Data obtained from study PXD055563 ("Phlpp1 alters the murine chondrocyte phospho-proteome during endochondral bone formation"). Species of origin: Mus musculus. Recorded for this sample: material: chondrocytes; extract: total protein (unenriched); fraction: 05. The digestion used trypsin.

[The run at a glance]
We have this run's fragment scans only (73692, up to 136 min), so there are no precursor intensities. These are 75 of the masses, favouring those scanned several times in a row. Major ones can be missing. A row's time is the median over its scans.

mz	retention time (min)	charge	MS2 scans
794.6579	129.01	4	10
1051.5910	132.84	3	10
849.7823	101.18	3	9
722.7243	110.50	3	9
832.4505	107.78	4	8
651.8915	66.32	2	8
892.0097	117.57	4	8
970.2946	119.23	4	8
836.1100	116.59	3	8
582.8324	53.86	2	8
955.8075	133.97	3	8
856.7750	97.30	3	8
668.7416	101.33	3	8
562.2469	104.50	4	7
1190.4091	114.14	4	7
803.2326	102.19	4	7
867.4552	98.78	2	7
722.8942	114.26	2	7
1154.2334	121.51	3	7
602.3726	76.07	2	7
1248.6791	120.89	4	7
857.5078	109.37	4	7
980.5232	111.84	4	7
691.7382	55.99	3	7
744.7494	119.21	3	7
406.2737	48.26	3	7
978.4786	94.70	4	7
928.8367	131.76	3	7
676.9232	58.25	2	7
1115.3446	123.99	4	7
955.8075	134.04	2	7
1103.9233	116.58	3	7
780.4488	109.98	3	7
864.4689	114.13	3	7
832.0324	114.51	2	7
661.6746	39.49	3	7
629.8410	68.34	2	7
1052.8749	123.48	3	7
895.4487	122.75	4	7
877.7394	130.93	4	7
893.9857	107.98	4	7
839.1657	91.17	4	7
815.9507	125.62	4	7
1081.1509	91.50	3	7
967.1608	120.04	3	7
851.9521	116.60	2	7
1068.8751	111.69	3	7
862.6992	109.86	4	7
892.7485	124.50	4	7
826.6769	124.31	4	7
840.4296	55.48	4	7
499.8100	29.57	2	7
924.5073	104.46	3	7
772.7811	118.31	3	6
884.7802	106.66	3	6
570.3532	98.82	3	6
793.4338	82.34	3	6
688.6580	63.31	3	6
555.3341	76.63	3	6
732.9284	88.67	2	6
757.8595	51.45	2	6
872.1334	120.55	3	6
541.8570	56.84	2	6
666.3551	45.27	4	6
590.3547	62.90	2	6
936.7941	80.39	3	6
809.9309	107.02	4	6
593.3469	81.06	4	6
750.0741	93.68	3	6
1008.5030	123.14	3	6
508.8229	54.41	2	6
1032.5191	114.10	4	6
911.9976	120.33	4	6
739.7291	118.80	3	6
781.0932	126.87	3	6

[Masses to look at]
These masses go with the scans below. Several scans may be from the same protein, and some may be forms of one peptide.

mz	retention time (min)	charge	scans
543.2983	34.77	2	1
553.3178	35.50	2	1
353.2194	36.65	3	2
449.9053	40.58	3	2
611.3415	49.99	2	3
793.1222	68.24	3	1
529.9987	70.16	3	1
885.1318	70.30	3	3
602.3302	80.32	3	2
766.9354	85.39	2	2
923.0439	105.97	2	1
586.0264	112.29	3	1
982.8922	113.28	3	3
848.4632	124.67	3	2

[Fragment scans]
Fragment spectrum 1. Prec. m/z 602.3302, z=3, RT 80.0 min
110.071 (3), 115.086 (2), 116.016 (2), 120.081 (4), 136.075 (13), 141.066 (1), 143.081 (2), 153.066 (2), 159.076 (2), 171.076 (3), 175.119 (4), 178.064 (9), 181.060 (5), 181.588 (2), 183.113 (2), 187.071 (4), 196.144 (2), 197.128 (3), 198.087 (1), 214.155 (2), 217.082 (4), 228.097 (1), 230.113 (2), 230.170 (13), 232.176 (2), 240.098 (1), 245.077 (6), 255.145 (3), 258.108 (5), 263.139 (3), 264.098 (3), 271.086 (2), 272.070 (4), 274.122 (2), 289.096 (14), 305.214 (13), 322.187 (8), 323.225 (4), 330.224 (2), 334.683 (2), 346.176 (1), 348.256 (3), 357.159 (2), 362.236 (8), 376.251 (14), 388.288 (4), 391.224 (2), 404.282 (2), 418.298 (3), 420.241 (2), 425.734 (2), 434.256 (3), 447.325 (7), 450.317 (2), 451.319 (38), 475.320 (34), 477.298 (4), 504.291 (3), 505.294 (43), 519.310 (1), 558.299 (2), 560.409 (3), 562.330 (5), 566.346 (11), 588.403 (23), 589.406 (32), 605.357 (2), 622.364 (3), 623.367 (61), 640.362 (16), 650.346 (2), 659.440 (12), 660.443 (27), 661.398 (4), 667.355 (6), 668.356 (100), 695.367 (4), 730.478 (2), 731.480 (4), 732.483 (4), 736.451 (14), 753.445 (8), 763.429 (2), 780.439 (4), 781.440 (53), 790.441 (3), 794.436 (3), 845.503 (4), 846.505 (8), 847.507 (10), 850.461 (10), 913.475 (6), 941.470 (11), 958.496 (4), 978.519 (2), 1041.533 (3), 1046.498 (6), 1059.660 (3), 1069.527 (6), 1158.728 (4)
Explained peaks: immonium Y 136.075 | int LC[Carbamidomethyl] 274.122 | int C[Carbamidomethyl]Q 289.096 | whole tag 305.214 | a1 348.256 | b1 376.251 | y1 451.319 | a2 477.298 | b2 505.294 | y2 566.346 | y3-H2O 605.357 | y3 623.367 | a3 640.362 | b3-H2O 650.346 | b3 668.356 | y4 736.451 | a4 753.445 | b4-H2O 763.429 | b4 781.440 | y5-H2O 846.505 | a5 913.475 | b5 941.470 | a6 1041.533 | b6 1069.527
Candidates:
#1 [TMTpro]-AEYLC[Carbamidomethyl]QIGDK[TMTpro] (high, 99%)

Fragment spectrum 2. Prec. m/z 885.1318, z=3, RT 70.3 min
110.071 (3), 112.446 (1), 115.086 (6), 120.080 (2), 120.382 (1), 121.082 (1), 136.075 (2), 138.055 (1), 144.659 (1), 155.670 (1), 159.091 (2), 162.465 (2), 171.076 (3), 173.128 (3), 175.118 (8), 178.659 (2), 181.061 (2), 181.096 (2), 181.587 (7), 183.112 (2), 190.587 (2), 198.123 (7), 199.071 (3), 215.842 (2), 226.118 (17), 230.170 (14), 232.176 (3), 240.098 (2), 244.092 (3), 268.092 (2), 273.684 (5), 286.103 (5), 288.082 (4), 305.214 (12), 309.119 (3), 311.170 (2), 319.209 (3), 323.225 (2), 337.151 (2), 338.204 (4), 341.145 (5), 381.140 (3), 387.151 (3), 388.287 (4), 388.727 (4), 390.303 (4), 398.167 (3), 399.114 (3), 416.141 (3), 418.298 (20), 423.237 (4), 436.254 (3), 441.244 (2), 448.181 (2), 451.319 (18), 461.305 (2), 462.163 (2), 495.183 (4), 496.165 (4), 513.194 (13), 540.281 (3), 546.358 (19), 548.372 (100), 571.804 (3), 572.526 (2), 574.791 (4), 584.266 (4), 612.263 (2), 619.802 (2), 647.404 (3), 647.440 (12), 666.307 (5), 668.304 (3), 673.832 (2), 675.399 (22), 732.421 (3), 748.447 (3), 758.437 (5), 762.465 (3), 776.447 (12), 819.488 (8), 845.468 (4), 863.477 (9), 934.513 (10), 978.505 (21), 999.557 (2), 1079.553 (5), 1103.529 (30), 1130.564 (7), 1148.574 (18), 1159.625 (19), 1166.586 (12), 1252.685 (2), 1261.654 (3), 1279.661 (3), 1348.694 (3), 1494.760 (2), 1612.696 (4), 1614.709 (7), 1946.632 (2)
Explained peaks: int QP-CO 198.123 | int QP 226.118 | int QN[Deamidated] 244.092 | int N[Deamidated]GD 288.082 | whole tag 305.214 | int PQN[Deamidated] 341.145 | int N[Deamidated]GDV 387.151 | a1 390.303 | int PQN[Deamidated]G 398.167 | int QN[Deamidated]GD 416.141 | b1 418.298 | y1 451.319 | int PQN[Deamidated]GD 513.194 | b2 546.358 | y2 548.372 | y8-NH3(2+) 571.804 | int PQN[Deamidated]GDV 612.263 | a3 647.404 | y3 647.440 | b3 675.399 | a4 748.447 | b4-H2O 758.437 | y4 762.465 | b4 776.447 | y5 819.488 | b5-H2O 845.468 | b5 863.477 | y6 934.513 | b6 978.505 | b7 1079.553 | b8-H2O 1148.574 | y8 1159.625 | b8 1166.586 | b9-H2O 1261.654 | b9 1279.661 | b10-H2O 1348.694 | b11 1494.760
Candidates:
#1 [TMTpro]-LQETSDTSLSQPQN[Deamidated]GDVPK[TMTpro] (fairly high, 90%)

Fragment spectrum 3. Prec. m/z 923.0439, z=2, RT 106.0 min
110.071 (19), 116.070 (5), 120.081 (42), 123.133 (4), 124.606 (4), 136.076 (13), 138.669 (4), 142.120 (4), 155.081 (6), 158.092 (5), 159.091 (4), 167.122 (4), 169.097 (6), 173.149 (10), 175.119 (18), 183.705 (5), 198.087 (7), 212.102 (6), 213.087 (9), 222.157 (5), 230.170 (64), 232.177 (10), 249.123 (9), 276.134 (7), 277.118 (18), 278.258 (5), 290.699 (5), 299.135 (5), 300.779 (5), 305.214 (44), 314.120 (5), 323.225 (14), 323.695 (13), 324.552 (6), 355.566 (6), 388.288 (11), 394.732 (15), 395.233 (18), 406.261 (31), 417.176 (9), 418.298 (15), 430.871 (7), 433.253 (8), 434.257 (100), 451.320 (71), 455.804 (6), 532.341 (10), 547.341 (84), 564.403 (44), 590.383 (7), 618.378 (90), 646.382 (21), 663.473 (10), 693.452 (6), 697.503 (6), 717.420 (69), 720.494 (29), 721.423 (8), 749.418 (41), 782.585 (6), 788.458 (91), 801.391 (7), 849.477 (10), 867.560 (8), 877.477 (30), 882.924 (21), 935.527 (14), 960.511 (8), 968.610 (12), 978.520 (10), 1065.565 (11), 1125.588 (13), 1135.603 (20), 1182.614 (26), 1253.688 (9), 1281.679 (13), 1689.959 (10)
Explained peaks: immonium F 120.081 | int TF 249.123 | whole tag 305.214 | a1 406.261 | b1 434.257 | y1 451.320 | b2 547.341 | y2 564.403 | a3 590.383 | b3 618.378 | y3 663.473 | y4 720.494 | a4 721.423 | b4 749.418 | a5 849.477 | y5 867.560 | b5 877.477 | b6-H2O 960.511 | y6 968.610 | b6 978.520 | b7 1125.588 | b8 1182.614 | a9 1253.688 | b9 1281.679
Candidates:
#1 [TMTpro]-ELAMQTFGVLK[TMTpro] (high, 99%)

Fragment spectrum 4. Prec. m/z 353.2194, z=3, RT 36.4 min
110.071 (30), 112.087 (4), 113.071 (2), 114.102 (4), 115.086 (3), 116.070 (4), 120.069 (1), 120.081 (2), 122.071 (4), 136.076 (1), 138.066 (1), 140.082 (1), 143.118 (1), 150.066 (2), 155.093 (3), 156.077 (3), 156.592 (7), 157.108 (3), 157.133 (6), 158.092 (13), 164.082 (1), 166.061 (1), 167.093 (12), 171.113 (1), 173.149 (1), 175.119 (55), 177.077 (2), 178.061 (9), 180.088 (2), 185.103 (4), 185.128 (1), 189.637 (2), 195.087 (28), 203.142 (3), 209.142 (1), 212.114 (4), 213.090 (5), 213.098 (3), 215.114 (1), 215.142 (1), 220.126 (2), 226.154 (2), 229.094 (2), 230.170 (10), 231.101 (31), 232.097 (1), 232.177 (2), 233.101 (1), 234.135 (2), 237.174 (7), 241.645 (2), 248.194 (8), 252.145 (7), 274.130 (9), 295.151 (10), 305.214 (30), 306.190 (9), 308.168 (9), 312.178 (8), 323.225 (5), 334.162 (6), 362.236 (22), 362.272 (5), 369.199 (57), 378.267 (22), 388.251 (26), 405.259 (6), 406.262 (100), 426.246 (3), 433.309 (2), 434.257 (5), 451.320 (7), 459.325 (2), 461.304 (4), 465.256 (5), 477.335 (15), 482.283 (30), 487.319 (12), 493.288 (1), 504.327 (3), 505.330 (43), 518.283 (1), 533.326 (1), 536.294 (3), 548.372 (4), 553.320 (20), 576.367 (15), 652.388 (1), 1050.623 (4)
Explained peaks: immonium H 110.071 | immonium R-NH3 112.087 | int VA-CO 143.118 | y2(2+) 156.592 | y1-H2O 157.108 | int AL-CO 157.133 | y1-NH3 158.092 | int GH-CO 167.093 | int VA 171.113 | y1 175.119 | y3(2+) 185.103 | int AL 185.128 | int GH 195.087 | y4(2+) 241.645 | y2-NH3 295.151 | whole tag 305.214 | y2 312.178 | y3 369.199 | a1 378.267 | b1 406.262 | y4-NH3 465.256 | a2 477.335 | y4 482.283 | b2-H2O 487.319 | b2 505.330 | y5-NH3 536.294 | a3 548.372 | y5 553.320 | b3 576.367 | y6 652.388
Candidates:
#1 [TMTpro]-TVALGHR (high, 99%)

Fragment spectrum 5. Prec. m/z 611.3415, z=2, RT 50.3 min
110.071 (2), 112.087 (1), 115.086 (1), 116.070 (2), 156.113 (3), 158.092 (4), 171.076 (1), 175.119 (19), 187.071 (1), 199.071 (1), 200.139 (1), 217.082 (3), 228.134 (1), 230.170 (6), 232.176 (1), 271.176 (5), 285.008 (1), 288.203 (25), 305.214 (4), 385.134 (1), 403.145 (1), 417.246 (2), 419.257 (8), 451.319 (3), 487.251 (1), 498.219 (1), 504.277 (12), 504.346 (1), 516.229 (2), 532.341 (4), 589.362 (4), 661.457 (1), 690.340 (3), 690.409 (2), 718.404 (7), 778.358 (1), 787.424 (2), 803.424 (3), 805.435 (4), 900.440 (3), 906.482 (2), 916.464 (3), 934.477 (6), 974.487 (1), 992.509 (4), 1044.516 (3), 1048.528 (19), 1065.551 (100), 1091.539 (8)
Explained peaks: immonium R-NH3 112.087 | y1-NH3 158.092 | y1 175.119 | y2-NH3 271.176 | y2 288.203 | whole tag 305.214 | int GESE 403.145 | y3 417.246 | b1 419.257 | y4-NH3 487.251 | y4 504.277 | a2 504.346 | b2 532.341 | b3 589.362 | y6 690.340 | a4 690.409 | b4 718.404 | b5-H2O 787.424 | y7 803.424 | b5 805.435 | a6 906.482 | b6-H2O 916.464 | b6 934.477
Candidates:
#1 [TMTpro]-NLGESEIR (high, 99%)

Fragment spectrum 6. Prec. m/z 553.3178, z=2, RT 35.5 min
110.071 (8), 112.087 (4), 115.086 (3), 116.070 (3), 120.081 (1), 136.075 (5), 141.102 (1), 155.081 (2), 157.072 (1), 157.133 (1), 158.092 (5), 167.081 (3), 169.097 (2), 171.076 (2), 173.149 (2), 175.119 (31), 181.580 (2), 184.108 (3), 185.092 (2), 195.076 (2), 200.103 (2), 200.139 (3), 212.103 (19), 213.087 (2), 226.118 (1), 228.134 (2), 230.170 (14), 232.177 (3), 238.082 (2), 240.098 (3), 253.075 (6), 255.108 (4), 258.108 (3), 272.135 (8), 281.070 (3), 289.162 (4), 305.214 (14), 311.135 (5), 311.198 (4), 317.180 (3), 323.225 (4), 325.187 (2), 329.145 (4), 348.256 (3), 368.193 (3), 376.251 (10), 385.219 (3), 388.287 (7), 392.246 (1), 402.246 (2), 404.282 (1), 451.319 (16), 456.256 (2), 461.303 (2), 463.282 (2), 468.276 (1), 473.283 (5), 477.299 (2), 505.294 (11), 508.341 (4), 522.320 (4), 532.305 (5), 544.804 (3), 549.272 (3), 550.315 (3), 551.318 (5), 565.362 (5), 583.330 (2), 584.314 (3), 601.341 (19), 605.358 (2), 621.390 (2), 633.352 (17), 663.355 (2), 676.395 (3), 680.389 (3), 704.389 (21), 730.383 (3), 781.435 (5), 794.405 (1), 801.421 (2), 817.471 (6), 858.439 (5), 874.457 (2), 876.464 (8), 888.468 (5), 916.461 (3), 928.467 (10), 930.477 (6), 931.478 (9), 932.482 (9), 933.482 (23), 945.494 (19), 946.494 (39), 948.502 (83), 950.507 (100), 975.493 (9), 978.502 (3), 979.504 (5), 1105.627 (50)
Explained peaks: immonium R-NH3 112.087 | y1-NH3 158.092 | y1 175.119 | y2-NH3 272.135 | y2 289.162 | whole tag 305.214 | int EQA-H2O 311.135 | int EQA 329.145 | a1 348.256 | b1 376.251 | y3-NH3 385.219 | y3 402.246 | y4-NH3 456.256 | y4 473.283 | a2 477.299 | b2 505.294 | prec-NH3(2+) 544.804 | y5-NH3 584.314 | y5 601.341 | a3 605.358 | b3 633.352 | a4 676.395 | b4 704.389 | y6 730.383 | b5 817.471 | prec 1105.627
Candidates:
#1 [TMTpro]-AEQALNR (high, 99%)

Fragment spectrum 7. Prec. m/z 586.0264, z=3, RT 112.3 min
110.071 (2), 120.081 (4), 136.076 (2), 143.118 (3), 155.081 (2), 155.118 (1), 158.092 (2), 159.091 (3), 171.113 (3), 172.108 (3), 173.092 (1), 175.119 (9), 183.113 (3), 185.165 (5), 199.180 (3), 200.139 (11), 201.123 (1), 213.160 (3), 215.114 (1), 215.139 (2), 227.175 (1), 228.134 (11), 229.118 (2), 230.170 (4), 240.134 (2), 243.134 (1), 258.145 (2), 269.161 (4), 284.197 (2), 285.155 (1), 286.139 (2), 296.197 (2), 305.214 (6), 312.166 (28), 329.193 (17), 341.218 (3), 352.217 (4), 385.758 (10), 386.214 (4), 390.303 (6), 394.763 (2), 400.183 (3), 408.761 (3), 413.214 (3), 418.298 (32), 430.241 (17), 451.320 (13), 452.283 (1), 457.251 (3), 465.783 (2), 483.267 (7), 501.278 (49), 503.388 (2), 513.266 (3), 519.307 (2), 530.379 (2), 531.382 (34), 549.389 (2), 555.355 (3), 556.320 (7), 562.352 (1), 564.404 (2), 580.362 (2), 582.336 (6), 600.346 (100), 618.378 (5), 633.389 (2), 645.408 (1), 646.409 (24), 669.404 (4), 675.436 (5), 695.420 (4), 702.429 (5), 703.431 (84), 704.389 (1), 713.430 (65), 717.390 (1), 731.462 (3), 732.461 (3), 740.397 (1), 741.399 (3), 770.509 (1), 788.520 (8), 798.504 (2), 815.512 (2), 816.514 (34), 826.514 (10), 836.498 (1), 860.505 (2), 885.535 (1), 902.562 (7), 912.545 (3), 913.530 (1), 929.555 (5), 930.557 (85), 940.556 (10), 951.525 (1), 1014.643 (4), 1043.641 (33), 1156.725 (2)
Explained peaks: int GI-CO 143.118 | int PG 155.081 | y1-NH3 158.092 | int GI 171.113 | int AT 173.092 | y1 175.119 | int IV-CO 185.165 | int II-CO 199.180 | int IN-CO 200.139 | int LN[Deamidated]-CO 201.123 | int IV 213.160 | y2-NH3 215.114 | int II 227.175 | int IN 228.134 | int LN[Deamidated] 229.118 | int IVA 284.197 | int GIN 285.155 | int LN[Deamidated]G 286.139 | whole tag 305.214 | y3-NH3 312.166 | y3 329.193 | int INI 341.218 | a1 390.303 | int N[Deamidated]GIN 400.183 | y4-NH3 413.214 | b1 418.298 | y4 430.241 | y5-H2O 483.267 | y5 501.278 | a2 503.388 | b2 531.382 | y6-H2O 582.336 | y6 600.346 | b3 646.409 | a4 675.436 | y7-H2O 695.420 | b4 703.431 | y7 713.430 | a5 788.520 | b5-H2O 798.504 | b5 816.514 | y8 826.514 | a6 902.562 | b6-H2O 912.545 | b6-NH3 913.530 | b6 930.557 | y9 940.556 | b7 1043.641 | b8 1156.725
Candidates:
#1 [TMTpro]-LLN[Deamidated]GINIIVATPGR (high, 99%)

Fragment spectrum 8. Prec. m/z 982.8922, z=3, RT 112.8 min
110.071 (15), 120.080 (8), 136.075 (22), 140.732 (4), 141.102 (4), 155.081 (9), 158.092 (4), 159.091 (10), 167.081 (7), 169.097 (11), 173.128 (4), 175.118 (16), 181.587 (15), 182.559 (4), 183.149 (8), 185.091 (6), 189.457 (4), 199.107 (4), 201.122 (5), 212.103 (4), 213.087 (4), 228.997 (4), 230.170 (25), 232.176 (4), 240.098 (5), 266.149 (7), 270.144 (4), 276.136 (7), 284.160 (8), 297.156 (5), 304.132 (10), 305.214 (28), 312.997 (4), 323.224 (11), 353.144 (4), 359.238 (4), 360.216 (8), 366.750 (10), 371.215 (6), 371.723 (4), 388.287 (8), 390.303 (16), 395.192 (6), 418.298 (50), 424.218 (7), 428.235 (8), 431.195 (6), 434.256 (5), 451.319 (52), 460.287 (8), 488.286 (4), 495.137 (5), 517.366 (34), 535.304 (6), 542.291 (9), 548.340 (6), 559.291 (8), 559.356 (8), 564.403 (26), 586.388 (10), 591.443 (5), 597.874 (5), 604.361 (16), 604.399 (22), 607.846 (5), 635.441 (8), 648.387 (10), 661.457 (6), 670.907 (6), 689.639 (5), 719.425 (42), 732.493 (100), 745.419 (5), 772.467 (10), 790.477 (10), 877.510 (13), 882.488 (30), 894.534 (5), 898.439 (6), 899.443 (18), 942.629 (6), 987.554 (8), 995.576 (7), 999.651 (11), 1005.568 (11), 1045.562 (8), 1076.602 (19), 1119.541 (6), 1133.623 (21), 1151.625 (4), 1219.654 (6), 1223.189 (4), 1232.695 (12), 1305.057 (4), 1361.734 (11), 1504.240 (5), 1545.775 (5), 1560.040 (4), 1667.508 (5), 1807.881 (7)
Explained peaks: int PA-CO 141.102 | int GP 155.081 | immonium W 159.091 | int PS-H2O 167.081 | int PA 169.097 | int PS 185.091 | int PSV-H2O 266.149 | int PSV 284.160 | int VM[Oxidation]G 304.132 | whole tag 305.214 | y4(2+) 366.750 | a1 390.303 | b1 418.298 | int PSVM[Oxidation] 431.195 | y1 451.319 | b2 517.366 | y2 564.403 | b3-H2O 586.388 | b3 604.399 | y3 635.441 | y4 732.493 | b4-H2O 772.467 | b4 790.477 | b5 877.510 | y6 942.629 | b6-H2O 987.554 | y7 999.651 | b6 1005.568 | b7 1076.602 | b8 1133.623 | b9 1232.695 | b10 1361.734
Candidates:
#1 [TMTpro]-IVSWSQAGVEPSVM[Oxidation]GVGPIPAIK[TMTpro] (high, 99%)

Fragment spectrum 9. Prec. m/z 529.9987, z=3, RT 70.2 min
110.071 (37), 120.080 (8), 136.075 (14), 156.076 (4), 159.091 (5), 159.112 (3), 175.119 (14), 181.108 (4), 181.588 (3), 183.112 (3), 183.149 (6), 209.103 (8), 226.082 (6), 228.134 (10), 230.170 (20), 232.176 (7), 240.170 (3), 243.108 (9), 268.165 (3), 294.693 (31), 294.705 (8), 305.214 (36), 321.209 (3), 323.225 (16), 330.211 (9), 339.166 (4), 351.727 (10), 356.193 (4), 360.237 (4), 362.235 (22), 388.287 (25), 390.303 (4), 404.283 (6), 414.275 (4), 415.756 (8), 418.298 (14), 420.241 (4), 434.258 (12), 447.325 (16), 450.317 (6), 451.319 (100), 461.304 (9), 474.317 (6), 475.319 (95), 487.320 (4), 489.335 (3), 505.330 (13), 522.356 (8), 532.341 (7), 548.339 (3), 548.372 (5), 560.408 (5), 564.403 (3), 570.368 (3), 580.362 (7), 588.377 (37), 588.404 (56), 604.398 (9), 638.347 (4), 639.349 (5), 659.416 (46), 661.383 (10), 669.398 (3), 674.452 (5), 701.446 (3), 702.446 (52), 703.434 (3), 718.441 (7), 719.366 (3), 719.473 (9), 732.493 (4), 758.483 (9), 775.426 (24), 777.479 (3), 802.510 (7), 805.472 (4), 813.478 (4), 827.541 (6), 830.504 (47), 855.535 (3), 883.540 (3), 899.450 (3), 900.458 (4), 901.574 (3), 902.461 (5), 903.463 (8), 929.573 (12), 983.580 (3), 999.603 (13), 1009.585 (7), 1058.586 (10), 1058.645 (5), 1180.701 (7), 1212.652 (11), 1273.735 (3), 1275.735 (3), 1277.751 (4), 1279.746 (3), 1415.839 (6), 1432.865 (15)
Explained peaks: immonium H 110.071 | int AH-CO 181.108 | int AH 209.103 | int LN 228.134 | int NQ 243.108 | y2(2+) 294.693 | whole tag 305.214 | y3(2+) 330.211 | int LNQ 356.193 | b1 362.235 | a2 447.325 | y1 451.319 | b2 475.319 | a3 560.408 | y2-H2O 570.368 | y2 588.377 | b3 588.404 | y3 659.416 | a4 674.452 | b4 702.446 | y4 758.483 | a5 802.510 | b5-NH3 813.478 | b5 830.504 | a6 901.574 | b6 929.573 | b7-NH3 983.580
Candidates:
#1 [TMTpro]-GILNQVAHK[TMTpro] (high, 99%)

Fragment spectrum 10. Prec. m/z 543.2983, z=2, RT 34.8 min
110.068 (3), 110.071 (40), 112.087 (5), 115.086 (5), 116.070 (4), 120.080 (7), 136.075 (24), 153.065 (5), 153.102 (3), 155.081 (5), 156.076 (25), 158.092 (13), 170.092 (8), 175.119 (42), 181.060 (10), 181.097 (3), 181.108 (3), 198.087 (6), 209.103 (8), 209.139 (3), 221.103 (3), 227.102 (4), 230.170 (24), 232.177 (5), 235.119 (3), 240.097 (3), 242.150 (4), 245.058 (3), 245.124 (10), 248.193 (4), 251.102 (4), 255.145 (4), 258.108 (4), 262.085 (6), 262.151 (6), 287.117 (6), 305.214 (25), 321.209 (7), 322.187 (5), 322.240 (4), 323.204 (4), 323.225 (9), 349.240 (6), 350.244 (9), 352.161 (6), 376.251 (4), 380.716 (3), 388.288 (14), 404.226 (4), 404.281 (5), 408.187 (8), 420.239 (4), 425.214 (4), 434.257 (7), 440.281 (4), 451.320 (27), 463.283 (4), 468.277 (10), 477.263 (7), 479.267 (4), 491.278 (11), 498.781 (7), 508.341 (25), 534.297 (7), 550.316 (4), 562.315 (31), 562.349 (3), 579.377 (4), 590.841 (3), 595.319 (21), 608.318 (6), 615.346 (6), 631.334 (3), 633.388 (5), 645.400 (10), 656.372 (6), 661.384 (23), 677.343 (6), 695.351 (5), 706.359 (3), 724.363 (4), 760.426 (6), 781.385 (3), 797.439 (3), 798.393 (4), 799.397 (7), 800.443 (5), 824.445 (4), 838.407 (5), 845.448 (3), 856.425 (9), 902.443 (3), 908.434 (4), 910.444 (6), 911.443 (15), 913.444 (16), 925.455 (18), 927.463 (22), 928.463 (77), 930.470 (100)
Explained peaks: immonium R-NH3 112.087 | immonium Y 136.075 | y1-NH3 158.092 | y1 175.119 | y2-NH3 245.124 | y2 262.151 | whole tag 305.214 | y3-NH3 408.187 | y3 425.214 | a2 463.283 | b2 491.278 | prec-H2O(2+) 534.297 | b3 562.315 | y5 595.319 | a4 633.388 | b4 661.384 | y6 724.363 | b5 824.445
Candidates:
#1 [TMTpro]-GEAVYSR (high, 98%)

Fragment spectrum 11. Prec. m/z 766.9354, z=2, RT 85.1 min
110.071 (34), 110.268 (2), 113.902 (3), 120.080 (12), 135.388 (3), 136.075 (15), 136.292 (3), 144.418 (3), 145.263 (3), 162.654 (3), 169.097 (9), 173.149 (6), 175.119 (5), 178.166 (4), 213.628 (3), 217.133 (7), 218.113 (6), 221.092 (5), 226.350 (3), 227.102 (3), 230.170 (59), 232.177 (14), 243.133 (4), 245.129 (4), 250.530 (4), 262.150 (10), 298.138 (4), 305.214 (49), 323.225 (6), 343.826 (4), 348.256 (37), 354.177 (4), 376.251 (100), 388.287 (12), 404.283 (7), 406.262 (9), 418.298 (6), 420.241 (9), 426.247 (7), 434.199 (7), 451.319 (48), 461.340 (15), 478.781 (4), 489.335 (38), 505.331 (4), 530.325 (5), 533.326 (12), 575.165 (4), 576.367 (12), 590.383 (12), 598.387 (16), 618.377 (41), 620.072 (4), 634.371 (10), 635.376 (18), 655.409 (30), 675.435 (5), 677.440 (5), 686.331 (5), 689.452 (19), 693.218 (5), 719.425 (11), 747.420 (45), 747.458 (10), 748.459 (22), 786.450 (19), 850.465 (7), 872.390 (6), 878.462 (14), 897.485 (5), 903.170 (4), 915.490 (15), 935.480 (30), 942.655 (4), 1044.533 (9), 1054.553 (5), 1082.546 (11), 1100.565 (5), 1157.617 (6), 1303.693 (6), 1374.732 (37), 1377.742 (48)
Explained peaks: immonium F 120.080 | int IE 243.133 | whole tag 305.214 | a1 348.256 | b1 376.251 | y1 451.319 | a2 461.340 | b2 489.335 | a3 590.383 | y2 598.387 | b3 618.377 | y3 655.409 | a4 719.425 | b4 747.420 | y4 786.450 | a5 850.465 | b5 878.462 | y5-H2O 897.485 | y5 915.490 | b6 935.480 | y6 1044.533 | a7 1054.553 | b7 1082.546 | y7 1157.617
Candidates:
#1 [TMTpro]-AIEEMGFK[TMTpro] (high, 99%)

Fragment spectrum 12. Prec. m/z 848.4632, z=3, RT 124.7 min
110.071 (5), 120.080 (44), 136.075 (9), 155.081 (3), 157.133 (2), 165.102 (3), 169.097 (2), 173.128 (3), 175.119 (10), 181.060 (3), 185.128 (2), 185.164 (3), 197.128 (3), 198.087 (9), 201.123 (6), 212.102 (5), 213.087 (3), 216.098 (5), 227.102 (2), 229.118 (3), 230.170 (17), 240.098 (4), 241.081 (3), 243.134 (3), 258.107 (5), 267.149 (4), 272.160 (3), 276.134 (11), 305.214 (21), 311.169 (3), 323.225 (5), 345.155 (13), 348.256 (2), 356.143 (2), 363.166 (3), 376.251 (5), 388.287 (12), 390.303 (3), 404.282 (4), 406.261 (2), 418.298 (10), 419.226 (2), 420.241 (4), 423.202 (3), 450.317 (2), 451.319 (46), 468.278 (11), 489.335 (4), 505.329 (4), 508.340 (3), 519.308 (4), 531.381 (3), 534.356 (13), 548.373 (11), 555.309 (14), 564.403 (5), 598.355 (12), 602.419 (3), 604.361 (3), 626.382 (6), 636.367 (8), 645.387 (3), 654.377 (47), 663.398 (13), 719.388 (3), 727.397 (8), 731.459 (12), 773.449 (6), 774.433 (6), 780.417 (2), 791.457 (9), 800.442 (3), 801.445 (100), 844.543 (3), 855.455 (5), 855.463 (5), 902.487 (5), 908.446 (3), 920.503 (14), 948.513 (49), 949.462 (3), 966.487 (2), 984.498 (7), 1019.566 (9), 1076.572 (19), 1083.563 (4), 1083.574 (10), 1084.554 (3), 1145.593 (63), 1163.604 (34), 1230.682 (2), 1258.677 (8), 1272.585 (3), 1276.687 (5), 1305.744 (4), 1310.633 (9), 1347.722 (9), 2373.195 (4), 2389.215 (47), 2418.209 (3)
Explained peaks: immonium F 120.080 | immonium Y 136.075 | int LA-CO 157.133 | int SL-CO 173.128 | int LA 185.128 | int QS-H2O 198.087 | int SL 201.123 | int QS 216.098 | int VE 229.118 | int EQ-H2O 240.098 | int EQ 258.107 | int SLA 272.160 | int FQ 276.134 | whole tag 305.214 | int FQS-H2O 345.155 | int FQS 363.166 | y4-H2O(2+) 419.226 | int FFQ 423.202 | y1 451.319 | b1 468.278 | y2-CH4SO 534.356 | b2 555.309 | y2 598.355 | a3 626.382 | b3-H2O 636.367 | b3 654.377 | y3-CH4SO 663.398 | y3 727.397 | a4 773.449 | y4-CH4SO 791.457 | b4 801.445 | y4 855.455 | y5-CH4SO 920.503 | b5 948.513 | y5-H2O 966.487 | y5 984.498 | y6-CH4SO 1019.566 | b6 1076.572 | y6 1083.563 | b7-H2O 1145.593 | b7 1163.604 | b8-H2O 1258.677 | b8 1276.687 | b9 1347.722
Candidates:
#1 [TMTpro]-YSVFFQSLAIVEQEM[Oxidation]K[TMTpro] (high, 99%)

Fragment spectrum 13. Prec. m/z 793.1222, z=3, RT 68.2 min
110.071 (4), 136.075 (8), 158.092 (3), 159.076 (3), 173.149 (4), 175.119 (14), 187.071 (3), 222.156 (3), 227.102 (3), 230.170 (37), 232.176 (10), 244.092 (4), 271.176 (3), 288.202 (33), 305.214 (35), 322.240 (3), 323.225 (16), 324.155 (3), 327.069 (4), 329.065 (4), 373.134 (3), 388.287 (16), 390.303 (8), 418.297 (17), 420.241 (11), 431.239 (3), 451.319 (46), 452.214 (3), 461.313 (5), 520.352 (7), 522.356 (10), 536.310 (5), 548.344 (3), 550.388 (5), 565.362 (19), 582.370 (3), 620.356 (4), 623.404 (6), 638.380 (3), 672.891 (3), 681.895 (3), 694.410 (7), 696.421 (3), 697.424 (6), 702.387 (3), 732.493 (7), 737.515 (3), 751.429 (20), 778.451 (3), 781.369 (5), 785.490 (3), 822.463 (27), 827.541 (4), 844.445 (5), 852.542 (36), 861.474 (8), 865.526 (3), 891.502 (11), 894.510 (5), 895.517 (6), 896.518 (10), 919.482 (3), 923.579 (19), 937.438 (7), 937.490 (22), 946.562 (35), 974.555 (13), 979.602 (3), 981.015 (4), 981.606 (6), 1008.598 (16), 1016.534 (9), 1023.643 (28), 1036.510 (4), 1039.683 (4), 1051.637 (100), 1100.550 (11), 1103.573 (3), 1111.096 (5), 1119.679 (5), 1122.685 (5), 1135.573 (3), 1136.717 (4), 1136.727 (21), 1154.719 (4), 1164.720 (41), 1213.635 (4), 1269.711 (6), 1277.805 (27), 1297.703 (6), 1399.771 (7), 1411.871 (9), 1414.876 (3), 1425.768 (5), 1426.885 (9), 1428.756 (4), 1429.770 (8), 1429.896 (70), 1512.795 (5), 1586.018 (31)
Explained peaks: no assignments
Candidates: unknown
Seems to contain ions of: [TMTpro]-DREVGIPPEQSLETAK[TMTpro] (3+, m/z 793.11): y1 451.319 | y2 522.356 | y3 623.404 | b5 861.474 | y5 865.526 | b6 974.555 | b9 1297.703 | b10 1425.768 | b11 1512.795

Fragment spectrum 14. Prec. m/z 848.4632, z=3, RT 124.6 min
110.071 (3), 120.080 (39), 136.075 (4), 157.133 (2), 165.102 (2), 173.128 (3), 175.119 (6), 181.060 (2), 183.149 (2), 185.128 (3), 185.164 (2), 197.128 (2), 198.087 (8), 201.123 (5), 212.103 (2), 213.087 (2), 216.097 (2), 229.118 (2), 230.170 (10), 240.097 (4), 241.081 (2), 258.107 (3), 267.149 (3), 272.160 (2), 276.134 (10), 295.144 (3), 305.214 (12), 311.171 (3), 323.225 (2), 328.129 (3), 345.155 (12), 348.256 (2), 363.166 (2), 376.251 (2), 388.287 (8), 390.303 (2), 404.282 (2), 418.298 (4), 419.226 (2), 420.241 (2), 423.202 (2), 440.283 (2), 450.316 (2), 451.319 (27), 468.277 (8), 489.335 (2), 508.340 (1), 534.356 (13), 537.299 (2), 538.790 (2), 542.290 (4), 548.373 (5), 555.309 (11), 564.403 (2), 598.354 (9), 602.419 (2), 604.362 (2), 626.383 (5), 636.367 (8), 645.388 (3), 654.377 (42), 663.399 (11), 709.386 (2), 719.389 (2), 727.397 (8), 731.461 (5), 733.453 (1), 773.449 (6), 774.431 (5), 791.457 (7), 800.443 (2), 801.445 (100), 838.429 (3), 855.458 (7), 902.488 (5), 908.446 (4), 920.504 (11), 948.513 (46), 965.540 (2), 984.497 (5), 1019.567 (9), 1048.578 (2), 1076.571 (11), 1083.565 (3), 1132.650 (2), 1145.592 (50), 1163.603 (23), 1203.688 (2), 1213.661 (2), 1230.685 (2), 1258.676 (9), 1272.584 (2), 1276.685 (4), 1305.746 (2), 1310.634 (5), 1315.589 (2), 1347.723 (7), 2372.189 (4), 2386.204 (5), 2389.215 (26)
Same precursor as scan 12 and at about the same time. Shared peaks include that scan's b8, b9, y1, y2, y3, y4, y5 and y6.
Explained peaks: immonium F 120.080 | immonium Y 136.075 | int LA-CO 157.133 | int SL-CO 173.128 | int LA 185.128 | int QS-H2O 198.087 | int SL 201.123 | int QS 216.097 | int VE 229.118 | int EQ-H2O 240.097 | int EQ 258.107 | int FF-CO 267.149 | int SLA 272.160 | int FQ 276.134 | int FF 295.144 | whole tag 305.214 | int FQS-H2O 345.155 | int FQS 363.166 | y4-H2O(2+) 419.226 | int FFQ 423.202 | a1 440.283 | y1 451.319 | b1 468.277 | y2-CH4SO 534.356 | b2-H2O 537.299 | y6(2+) 542.290 | b2 555.309 | y2 598.354 | a3 626.383 | b3-H2O 636.367 | b3 654.377 | y3-CH4SO 663.399 | y3-H2O 709.386 | y3 727.397 | a4 773.449 | y4-CH4SO 791.457 | b4 801.445 | y4-NH3 838.429 | y4 855.458 | y5-CH4SO 920.504 | b5 948.513 | y5 984.497 | y6-CH4SO 1019.567 | a6 1048.578 | b6 1076.571 | y6 1083.565 | y7-CH4SO 1132.650 | b7-H2O 1145.592 | b7 1163.603 | y8-CH4SO 1203.688 | b8-H2O 1258.676 | b8 1276.685 | b9 1347.723
Candidates:
#1 [TMTpro]-YSVFFQSLAIVEQEM[Oxidation]K[TMTpro] (high, 99%)

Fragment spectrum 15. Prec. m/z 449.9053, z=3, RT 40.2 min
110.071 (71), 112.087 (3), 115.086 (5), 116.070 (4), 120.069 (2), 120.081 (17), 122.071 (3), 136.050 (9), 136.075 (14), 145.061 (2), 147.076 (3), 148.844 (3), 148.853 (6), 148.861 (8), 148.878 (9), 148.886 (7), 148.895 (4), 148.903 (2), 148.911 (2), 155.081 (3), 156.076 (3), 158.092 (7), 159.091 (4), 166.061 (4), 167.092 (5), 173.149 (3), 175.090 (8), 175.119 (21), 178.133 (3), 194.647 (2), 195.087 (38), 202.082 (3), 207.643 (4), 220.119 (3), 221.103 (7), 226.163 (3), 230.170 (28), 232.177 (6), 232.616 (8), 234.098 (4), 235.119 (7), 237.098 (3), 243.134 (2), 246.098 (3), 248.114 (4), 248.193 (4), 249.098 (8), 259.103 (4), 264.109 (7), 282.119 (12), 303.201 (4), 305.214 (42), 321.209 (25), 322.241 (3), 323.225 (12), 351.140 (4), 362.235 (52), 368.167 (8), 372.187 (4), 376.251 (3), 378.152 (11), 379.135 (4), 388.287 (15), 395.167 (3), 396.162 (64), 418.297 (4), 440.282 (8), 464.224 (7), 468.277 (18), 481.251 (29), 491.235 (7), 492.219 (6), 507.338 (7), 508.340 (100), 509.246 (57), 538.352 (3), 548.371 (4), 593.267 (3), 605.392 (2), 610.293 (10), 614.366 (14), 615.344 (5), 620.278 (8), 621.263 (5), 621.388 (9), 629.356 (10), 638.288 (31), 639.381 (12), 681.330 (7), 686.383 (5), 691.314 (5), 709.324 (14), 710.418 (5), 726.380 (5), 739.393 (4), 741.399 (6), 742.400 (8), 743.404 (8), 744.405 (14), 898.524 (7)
Explained peaks: immonium H 110.071 | int GS 145.061 | a2 167.092 | b2 195.087 | int SN 202.082 | y1(2+) 226.163 | int LE 243.134 | int GSN 259.103 | b3-H2O 264.109 | b3 282.119 | whole tag 305.214 | a4 368.167 | int GSNL 372.187 | b4-H2O 378.152 | b4-NH3 379.135 | b4 396.162 | a5 481.251 | b5-H2O 491.235 | b5-NH3 492.219 | y2 508.340 | b5 509.246 | a6 610.293 | b6-H2O 620.278 | b6-NH3 621.263 | b6 638.288 | y3 639.381 | a7 681.330 | b7-H2O 691.314 | b7 709.324 | y4 710.418
Candidates:
#1 HGSNLEAMGK[TMTpro] (high, 99%)

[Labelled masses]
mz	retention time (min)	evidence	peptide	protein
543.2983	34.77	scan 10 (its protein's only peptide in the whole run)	[TMTpro]-GEAVYSR	Xpc (rests on one peptide)
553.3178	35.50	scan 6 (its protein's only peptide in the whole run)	[TMTpro]-AEQALNR	Dus3l (rests on one peptide)
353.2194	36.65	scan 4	[TMTpro]-TVALGHR	Psmd6
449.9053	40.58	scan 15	HGSNLEAMGK[TMTpro]	Acat2
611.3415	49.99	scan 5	[TMTpro]-NLGESEIR	Psmd6
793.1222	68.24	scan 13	not assigned	-
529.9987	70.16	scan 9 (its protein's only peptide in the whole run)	[TMTpro]-GILNQVAHK[TMTpro]	Mrpl16 (rests on one peptide)
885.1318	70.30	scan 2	[TMTpro]-LQETSDTSLSQPQN[Deamidated]GDVPK[TMTpro]	Ddx18
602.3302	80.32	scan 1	[TMTpro]-AEYLC[Carbamidomethyl]QIGDK[TMTpro]	Psmd6
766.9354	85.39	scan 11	[TMTpro]-AIEEMGFK[TMTpro]	Ddx18
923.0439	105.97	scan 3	[TMTpro]-ELAMQTFGVLK[TMTpro]	Ddx18
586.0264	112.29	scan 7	[TMTpro]-LLN[Deamidated]GINIIVATPGR	Ddx18
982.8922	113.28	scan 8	[TMTpro]-IVSWSQAGVEPSVM[Oxidation]GVGPIPAIK[TMTpro]	Acat2
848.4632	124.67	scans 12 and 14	[TMTpro]-YSVFFQSLAIVEQEM[Oxidation]K[TMTpro]	Psmd6

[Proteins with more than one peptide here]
- Scans 1, 4, 5, 12 and 14: 4 peptides of 26S proteasome non-ATPase regulatory subunit 6 (Psmd6, Q99JI4). These scans cover residues 94-101, 108-117, 131-137 and 268-283 of its 389 residues.
- Scans 2, 3, 7 and 11: 4 peptides of ATP-dependent RNA helicase DDX18 (Ddx18, Q8K363). These scans cover residues 27-45, 183-190, 252-262 and 288-301 of its 660 residues.
- Scans 8 and 15: 2 peptides of Acetyl-CoA acetyltransferase, cytosolic (Acat2, Q8CAY6). These scans cover residues 224-233 and 280-302 of its 397 residues.